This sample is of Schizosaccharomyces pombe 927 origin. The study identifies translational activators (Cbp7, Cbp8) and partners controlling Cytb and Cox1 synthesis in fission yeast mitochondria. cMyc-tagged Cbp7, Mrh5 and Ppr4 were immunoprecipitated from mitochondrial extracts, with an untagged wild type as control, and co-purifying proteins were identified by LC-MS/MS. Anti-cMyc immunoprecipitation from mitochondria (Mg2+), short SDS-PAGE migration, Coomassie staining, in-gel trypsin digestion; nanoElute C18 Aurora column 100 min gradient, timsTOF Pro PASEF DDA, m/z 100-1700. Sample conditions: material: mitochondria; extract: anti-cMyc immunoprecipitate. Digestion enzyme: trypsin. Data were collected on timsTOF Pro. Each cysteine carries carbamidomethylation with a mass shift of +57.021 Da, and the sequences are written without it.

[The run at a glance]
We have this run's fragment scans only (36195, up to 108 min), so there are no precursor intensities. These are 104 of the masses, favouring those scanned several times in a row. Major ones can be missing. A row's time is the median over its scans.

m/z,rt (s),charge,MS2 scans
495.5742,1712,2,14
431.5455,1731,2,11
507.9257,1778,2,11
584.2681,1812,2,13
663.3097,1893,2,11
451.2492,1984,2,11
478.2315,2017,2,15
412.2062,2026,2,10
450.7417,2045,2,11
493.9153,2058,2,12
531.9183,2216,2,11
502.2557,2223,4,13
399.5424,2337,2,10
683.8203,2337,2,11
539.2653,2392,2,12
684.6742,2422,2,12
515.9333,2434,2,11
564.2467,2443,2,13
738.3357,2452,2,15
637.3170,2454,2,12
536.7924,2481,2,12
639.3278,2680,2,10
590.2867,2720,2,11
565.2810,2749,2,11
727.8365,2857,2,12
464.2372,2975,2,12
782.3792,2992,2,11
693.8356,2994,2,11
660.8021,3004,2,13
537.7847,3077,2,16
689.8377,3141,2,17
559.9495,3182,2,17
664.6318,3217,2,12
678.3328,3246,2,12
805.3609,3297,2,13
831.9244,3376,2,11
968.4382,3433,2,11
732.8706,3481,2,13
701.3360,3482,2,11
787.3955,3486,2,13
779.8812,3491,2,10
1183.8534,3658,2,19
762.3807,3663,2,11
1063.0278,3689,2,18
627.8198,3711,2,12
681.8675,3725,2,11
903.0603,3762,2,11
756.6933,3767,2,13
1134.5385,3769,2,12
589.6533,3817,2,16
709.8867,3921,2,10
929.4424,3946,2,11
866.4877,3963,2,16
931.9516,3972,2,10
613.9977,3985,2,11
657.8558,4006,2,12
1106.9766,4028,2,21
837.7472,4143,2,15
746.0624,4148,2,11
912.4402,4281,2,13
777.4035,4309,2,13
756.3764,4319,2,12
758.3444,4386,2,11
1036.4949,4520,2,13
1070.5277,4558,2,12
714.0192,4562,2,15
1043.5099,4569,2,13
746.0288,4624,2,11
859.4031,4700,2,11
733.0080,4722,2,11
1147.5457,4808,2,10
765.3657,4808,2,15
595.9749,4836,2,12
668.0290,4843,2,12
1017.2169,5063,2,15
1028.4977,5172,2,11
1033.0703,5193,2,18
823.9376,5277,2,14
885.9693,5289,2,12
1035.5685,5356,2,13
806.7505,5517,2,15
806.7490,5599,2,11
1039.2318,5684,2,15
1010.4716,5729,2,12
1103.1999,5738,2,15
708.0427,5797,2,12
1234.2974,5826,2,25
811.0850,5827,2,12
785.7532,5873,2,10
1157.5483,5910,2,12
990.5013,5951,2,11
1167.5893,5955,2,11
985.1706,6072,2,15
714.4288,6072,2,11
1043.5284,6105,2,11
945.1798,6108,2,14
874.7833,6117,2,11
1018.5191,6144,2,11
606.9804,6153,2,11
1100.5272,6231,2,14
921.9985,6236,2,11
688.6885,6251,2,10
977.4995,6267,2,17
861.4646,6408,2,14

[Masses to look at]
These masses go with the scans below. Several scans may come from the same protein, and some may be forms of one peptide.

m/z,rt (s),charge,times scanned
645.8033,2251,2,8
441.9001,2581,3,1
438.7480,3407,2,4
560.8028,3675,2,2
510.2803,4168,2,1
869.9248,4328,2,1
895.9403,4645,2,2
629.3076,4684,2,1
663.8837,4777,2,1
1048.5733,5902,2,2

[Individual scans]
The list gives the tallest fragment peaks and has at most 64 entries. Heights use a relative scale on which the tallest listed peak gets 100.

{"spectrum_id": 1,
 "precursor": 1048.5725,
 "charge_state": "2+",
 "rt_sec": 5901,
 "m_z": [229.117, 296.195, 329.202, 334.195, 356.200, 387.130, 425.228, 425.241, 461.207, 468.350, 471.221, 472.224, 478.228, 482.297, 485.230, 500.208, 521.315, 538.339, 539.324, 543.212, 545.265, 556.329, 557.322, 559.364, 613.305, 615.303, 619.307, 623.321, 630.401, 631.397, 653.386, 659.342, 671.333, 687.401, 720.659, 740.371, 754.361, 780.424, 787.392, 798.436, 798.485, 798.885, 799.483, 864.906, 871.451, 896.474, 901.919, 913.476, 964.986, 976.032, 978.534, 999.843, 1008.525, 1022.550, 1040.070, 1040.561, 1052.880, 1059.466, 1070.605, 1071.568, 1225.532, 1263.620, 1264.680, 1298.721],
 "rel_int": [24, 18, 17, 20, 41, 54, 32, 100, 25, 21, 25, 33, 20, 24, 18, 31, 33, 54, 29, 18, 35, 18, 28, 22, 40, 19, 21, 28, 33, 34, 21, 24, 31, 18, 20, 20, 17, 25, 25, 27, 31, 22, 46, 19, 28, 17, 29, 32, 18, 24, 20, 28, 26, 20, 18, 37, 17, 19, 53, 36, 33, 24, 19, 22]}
Proposed peptide: ELISINQDIGTNPAALIWK (highly likely)
From: Alpha-galactosidase mel1 (mel1, Q9URZ0)
Fragment matches:
559.364  y4
630.401  y5
798.485  y7
1070.605  y10
1298.721  y12
556.329  b5
798.436  b7
913.476  b8
425.241  b4-H2O
780.424  b7-H2O
1008.525  b9-H2O
1040.070  prec-NH3^2
471.221  int(INQD)

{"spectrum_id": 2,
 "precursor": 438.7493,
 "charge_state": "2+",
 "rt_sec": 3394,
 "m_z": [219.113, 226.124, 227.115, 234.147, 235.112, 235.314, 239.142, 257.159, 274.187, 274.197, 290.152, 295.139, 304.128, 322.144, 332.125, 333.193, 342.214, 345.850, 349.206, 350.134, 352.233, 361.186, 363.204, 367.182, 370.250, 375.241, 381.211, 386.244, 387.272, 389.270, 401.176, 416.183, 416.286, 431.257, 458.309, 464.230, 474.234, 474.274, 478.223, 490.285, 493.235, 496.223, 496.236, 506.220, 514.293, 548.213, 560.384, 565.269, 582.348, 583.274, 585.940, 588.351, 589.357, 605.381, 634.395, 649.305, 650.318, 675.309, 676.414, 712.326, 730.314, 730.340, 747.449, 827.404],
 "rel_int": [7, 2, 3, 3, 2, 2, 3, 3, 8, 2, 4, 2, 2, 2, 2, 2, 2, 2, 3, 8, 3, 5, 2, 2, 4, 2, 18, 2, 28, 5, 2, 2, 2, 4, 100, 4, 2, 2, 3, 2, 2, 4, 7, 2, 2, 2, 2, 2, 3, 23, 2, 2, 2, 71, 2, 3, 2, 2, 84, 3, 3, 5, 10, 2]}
Proposed peptide: EAAFAIVR (almost certain)
From: Probable ADP-ribosylation factor-binding protein C25H2.16c (SPBC25H2.16c, P87157)
Fragment matches:
274.187  y2
387.272  y3
458.309  y4
605.381  y5
676.414  y6
747.449  y7
257.159  y2-NH3
370.250  y3-NH3
588.351  y5-NH3
219.113  int(AF)
290.152  int(AAF)
361.186  int(AAFA)

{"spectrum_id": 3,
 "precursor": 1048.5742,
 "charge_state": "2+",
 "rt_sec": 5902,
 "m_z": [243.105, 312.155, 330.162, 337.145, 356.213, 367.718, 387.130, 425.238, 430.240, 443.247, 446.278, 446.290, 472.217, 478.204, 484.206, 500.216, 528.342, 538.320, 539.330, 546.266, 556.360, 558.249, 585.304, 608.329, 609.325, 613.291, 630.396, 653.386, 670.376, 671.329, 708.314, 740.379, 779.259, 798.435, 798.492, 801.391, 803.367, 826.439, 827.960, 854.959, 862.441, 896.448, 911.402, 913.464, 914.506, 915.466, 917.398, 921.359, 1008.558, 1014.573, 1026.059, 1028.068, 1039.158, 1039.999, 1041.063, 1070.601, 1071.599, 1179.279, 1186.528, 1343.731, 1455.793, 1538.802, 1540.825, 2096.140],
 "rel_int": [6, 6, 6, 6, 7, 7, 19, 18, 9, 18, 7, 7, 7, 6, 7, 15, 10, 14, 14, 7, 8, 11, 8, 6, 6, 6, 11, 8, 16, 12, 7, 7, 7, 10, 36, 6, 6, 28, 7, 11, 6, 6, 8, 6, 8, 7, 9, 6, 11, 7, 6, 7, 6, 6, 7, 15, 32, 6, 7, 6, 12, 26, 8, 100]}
Same precursor as scan 1 and at about the same time. Shared peaks include scan 1's b7, b8, y5, y7 and y10.
Proposed peptide: ELISINQDIGTNPAALIWK (almost certain)
From: Alpha-galactosidase mel1 (mel1, Q9URZ0)
Fragment matches:
446.278  y3
630.396  y5
798.492  y7
1070.601  y10
1540.825  y14
356.213  b3
443.247  b4
670.376  b6
798.435  b7
913.464  b8
862.441  y16-NH3^2
425.238  b4-H2O
538.320  b5-H2O
896.448  b8-NH3
2096.140  prec

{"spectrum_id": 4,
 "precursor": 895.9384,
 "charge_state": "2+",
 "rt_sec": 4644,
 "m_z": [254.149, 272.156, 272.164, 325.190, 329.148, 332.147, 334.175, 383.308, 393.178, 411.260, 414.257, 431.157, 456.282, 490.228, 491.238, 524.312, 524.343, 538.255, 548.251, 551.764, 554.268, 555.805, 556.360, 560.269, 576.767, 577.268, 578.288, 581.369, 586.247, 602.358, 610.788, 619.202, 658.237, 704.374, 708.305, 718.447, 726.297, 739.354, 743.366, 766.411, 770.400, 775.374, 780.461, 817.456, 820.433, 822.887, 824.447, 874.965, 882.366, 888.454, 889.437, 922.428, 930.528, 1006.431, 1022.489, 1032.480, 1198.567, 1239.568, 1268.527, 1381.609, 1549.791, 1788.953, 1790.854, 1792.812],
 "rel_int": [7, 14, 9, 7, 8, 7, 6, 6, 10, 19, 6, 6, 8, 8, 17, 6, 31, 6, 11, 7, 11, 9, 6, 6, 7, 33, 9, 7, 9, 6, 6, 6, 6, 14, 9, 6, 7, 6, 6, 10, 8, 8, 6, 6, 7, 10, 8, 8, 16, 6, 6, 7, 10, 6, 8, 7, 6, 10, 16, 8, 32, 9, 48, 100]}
Proposed peptide: SPLILGNDVSSMSPMDK (almost certain)
From: Alpha-galactosidase mel1 (mel1, Q9URZ0)
Fragment matches:
393.178  y3
490.228  y4
577.268  y5
708.305  y6
882.366  y8
411.260  b4
524.343  b5
581.369  b6
1790.854  prec

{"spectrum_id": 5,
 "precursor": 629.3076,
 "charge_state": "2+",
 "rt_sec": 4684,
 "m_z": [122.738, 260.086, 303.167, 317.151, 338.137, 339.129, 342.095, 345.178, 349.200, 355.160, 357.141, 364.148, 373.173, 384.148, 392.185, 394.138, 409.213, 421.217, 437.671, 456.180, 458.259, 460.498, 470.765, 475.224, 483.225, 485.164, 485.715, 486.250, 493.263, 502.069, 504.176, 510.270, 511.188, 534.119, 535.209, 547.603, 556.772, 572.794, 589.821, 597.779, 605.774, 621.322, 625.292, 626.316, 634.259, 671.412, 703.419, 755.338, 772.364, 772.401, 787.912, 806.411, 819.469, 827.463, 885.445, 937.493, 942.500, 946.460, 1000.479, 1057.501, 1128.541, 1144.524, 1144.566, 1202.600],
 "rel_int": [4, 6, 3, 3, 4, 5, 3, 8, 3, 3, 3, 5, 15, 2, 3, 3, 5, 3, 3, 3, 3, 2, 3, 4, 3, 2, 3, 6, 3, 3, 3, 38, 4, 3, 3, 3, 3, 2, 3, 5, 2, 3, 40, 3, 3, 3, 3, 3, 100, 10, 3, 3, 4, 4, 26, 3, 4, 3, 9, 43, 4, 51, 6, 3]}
Proposed peptide: ISGDIFDTFSR (almost certain)
From: Alpha-galactosidase mel1 (mel1, Q9URZ0)
Fragment matches:
409.213  y3
510.270  y4
625.292  y5
772.364  y6
885.445  y7
1000.479  y8
1057.501  y9
1144.524  y10
373.173  b4
486.250  b5
392.185  y3-NH3
755.338  y6-NH3
355.160  b4-H2O
345.178  a4
458.259  a5
260.086  int(SGD)
364.148  int(FDT)

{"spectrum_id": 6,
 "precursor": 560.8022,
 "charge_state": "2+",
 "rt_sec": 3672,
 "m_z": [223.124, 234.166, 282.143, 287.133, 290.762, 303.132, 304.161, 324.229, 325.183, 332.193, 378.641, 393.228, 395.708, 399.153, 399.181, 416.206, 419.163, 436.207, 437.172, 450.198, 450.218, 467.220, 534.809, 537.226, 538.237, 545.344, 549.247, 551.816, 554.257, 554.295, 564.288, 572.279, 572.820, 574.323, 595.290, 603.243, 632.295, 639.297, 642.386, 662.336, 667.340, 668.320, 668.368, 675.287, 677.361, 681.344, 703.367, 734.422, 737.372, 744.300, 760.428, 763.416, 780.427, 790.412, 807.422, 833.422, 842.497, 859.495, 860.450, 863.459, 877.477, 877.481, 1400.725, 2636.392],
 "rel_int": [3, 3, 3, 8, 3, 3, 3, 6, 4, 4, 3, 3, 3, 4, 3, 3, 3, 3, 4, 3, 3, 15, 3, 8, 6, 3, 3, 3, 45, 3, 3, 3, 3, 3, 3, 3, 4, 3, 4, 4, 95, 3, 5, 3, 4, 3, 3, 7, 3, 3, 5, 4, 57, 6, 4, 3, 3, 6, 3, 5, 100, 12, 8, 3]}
Proposed peptide: SGVPLISYER (almost certain)
From: Alpha-galactosidase mel1 (mel1, Q9URZ0)
Fragment matches:
304.161  y2
467.220  y3
554.257  y4
667.340  y5
780.427  y6
877.477  y7
287.133  y2-NH3
450.198  y3-NH3
537.226  y4-NH3
860.450  y7-NH3
324.229  int(PLI)
574.323  int(PLISY)
703.367  int(PLISYE)

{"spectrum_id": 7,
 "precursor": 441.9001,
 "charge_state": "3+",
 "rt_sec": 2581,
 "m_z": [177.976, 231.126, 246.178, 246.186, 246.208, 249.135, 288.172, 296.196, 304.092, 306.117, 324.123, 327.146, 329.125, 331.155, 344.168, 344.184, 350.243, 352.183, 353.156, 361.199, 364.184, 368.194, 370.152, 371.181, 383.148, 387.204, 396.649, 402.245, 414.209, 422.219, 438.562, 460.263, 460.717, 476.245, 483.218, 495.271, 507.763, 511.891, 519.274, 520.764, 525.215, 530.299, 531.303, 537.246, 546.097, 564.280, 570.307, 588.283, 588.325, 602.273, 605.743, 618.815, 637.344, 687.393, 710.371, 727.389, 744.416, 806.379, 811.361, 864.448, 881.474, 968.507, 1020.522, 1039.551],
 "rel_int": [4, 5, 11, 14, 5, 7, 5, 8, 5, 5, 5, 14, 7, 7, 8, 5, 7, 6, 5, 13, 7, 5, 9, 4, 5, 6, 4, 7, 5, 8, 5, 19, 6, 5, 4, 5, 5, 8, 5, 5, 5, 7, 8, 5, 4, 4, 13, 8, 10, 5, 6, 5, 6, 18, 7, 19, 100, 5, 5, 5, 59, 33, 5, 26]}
Proposed peptide: ANVASHGVQVWR (almost certain)
From: Alpha-galactosidase mel1 (mel1, Q9URZ0)
Fragment matches:
361.199  y2
460.263  y3
588.325  y4
687.393  y5
744.416  y6
881.474  y7
968.507  y8
1039.551  y9
344.168  y2-NH3
727.389  y6-NH3
476.245  y8-NH3^2
353.156  int(ASHG)

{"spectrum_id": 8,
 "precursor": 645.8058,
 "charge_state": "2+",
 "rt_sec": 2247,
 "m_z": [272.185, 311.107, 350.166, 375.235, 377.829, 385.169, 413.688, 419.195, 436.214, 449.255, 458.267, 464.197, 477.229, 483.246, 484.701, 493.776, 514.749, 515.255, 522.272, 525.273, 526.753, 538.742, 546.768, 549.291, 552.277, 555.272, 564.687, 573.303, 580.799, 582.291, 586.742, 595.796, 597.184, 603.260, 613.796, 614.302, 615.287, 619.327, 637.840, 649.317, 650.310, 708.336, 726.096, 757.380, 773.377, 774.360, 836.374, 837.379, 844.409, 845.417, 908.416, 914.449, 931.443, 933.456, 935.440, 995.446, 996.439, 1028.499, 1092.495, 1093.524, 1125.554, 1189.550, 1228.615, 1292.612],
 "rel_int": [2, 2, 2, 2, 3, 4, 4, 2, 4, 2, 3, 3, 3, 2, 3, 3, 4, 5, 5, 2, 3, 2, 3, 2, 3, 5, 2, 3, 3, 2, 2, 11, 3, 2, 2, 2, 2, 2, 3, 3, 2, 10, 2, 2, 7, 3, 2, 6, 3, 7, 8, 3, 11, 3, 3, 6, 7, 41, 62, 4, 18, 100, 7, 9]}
Proposed peptide: TPPSAEADM[+15.9949]SLR (almost certain)
From: Uncharacterized protein C29A10.17 (SPBC29A10.17, C6Y4C6)
Fragment matches:
375.235  y3
522.272  y4
708.336  y6
837.379  y7
419.195  y7^2
908.416  y8
995.446  y9
1092.495  y10
1189.550  y11
573.303  y5-CH4SO
773.377  y7-CH4SO
1028.499  y10-CH4SO
1125.554  y11-CH4SO
436.214  b5-H2O

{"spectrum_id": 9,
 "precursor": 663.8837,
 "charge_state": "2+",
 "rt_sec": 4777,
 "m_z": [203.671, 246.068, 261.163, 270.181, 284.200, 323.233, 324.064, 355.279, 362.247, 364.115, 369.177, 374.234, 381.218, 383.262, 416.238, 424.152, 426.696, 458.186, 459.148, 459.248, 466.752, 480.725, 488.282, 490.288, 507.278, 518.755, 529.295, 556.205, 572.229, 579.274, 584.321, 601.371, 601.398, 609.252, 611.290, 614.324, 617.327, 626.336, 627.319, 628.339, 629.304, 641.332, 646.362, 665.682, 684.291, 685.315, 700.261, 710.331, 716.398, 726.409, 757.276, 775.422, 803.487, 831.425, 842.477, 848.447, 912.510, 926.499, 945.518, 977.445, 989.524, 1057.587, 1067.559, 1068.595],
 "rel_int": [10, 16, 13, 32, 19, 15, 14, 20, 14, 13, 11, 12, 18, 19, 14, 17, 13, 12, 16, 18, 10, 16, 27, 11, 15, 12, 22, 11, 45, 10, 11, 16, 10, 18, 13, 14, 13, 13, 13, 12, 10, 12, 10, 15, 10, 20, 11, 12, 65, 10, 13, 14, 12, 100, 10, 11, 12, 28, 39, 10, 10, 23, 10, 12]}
Proposed peptide: LGVLIDDINNIK (almost certain)
From: Uncharacterized protein C29A10.17 (SPBC29A10.17, C6Y4C6)
Fragment matches:
374.234  y3
488.282  y4
601.371  y5
716.398  y6
831.425  y7
1057.587  y9
529.295  y9^2
270.181  b3
383.262  b4
726.409  b7
1067.559  b10
926.499  y8-H2O
458.186  int(DDIN)

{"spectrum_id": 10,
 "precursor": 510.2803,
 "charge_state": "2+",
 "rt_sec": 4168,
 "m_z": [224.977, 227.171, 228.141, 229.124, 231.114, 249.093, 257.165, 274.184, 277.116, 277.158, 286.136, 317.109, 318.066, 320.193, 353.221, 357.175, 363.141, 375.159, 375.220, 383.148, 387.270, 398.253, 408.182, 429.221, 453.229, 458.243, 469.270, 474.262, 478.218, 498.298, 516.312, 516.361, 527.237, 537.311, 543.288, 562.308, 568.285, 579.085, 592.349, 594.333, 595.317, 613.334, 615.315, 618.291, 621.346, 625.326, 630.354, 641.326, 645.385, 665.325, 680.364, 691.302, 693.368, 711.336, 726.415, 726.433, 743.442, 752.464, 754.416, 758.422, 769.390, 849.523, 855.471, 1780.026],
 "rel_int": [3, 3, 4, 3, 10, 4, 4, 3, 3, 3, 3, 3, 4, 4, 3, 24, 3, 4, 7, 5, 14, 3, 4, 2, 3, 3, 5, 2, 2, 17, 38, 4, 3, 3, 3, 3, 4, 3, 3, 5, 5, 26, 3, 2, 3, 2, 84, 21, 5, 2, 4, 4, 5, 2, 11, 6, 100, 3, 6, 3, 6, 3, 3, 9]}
Proposed peptide: EFLNELVR (almost certain)
From: Probable ADP-ribosylation factor-binding protein C25H2.16c (SPBC25H2.16c, P87157)
Fragment matches:
274.184  y2
387.270  y3
516.312  y4
630.354  y5
743.442  y6
277.116  b2
257.165  y2-NH3
498.298  y4-H2O
613.334  y5-NH3
726.415  y6-NH3
357.175  int(LNE)

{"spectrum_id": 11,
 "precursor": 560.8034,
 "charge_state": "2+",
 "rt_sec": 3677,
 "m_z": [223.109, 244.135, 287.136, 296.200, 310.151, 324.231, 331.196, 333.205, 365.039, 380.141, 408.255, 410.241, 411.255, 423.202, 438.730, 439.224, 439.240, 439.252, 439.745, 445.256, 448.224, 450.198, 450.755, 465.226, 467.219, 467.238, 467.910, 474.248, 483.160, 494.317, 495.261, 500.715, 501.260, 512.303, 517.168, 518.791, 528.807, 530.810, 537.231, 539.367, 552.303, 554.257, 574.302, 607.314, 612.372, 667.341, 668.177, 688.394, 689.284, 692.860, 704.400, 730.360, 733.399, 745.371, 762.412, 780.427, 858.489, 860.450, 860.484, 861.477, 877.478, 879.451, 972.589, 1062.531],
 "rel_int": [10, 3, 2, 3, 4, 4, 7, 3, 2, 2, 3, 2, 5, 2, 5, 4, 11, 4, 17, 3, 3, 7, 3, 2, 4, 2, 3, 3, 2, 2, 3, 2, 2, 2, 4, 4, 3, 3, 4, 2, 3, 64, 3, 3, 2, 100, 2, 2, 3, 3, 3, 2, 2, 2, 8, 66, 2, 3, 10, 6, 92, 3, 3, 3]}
The same precursor as scan 6 and at about the same time. Shared peaks include scan 6's y4, y5, y6 and y7.
Proposed peptide: SGVPLISYER (almost certain)
From: Alpha-galactosidase mel1 (mel1, Q9URZ0)
Fragment matches:
554.257  y4
667.341  y5
780.427  y6
877.478  y7
439.240  y7^2
287.136  y2-NH3
450.198  y3-NH3
537.231  y4-NH3
762.412  y6-H2O
860.450  y7-NH3

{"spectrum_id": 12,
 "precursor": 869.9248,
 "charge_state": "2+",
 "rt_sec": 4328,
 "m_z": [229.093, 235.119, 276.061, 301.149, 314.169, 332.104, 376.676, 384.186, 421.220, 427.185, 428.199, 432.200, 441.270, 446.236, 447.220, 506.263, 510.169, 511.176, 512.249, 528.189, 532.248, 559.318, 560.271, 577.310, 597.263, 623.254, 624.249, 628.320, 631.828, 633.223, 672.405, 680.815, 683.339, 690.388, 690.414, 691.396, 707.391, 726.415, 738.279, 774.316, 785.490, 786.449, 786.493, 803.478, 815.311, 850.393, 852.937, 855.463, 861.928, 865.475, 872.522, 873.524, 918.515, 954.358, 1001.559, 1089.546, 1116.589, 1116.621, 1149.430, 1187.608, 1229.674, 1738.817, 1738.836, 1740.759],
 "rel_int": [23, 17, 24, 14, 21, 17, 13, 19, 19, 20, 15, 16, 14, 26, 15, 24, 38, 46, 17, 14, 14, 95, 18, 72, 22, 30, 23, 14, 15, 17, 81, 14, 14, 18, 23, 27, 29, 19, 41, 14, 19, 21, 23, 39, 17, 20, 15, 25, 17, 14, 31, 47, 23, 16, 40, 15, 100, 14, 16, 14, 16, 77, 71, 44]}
Proposed peptide: YACDIDESIILNNAK (almost certain)
From: Alpha-galactosidase mel1 (mel1, Q9URZ0)
Fragment matches:
446.236  y4
559.318  y5
672.405  y6
785.490  y7
872.522  y8
1001.559  y9
1116.589  y10
1229.674  y11
510.169  b4
623.254  b5
738.279  b6
954.358  b8
1738.836  prec

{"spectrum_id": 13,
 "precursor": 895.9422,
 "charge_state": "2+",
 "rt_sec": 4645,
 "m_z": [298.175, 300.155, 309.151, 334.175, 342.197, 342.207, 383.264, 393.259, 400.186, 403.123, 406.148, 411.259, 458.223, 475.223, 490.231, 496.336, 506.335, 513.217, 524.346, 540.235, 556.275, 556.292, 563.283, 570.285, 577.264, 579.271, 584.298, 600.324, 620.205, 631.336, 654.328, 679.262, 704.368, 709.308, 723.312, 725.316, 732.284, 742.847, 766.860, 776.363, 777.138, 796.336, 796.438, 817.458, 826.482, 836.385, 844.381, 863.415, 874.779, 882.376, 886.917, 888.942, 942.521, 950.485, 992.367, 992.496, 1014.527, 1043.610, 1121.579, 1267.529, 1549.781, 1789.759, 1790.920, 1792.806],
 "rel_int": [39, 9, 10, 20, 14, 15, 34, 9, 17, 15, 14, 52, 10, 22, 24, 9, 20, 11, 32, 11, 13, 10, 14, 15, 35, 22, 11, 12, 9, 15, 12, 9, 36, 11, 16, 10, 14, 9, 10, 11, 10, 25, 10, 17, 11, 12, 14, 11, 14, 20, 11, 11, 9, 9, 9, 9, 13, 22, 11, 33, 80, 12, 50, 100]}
Same precursor as scan 4 and at about the same time. Shared peaks include that scan's b4, b5, y4, y5 and y8.
Proposed peptide: SPLILGNDVSSMSPMDK (highly likely)
From: Alpha-galactosidase mel1 (mel1, Q9URZ0)
Fragment matches:
490.231  y4
577.264  y5
882.376  y8
1267.529  y12
298.175  b3
411.259  b4
524.346  b5
506.335  b5-H2O
383.264  a4

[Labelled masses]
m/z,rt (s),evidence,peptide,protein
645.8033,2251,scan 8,TPPSAEADM[+15.9949]SLR,SPBC29A10.17
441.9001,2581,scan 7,ANVASHGVQVWR,mel1
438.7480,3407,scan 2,EAAFAIVR,SPBC25H2.16c
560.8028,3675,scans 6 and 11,SGVPLISYER,mel1
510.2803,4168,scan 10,EFLNELVR,SPBC25H2.16c
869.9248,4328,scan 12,YACDIDESIILNNAK,mel1
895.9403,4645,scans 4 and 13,SPLILGNDVSSMSPMDK,mel1
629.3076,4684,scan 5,ISGDIFDTFSR,mel1
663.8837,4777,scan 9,LGVLIDDINNIK,SPBC29A10.17
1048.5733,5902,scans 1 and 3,ELISINQDIGTNPAALIWK,mel1

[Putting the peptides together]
- Scans 1, 3, 4, 5, 6, 7, 11, 12 and 13: 6 peptides of Alpha-galactosidase mel1 (mel1, Q9URZ0). These scans cover residues 43-57, 162-171, 211-221, 293-309, 316-334 and 406-417 of its 436 residues.
- Scans 2 and 10: 2 peptides of Probable ADP-ribosylation factor-binding protein C25H2.16c (SPBC25H2.16c, P87157). These scans cover residues 45-52 and 88-95 of its 533 residues.
- Scans 8 and 9: 2 peptides of Uncharacterized protein C29A10.17 (SPBC29A10.17, C6Y4C6). These scans cover residues 30-41 and 116-127 of its 153 residues.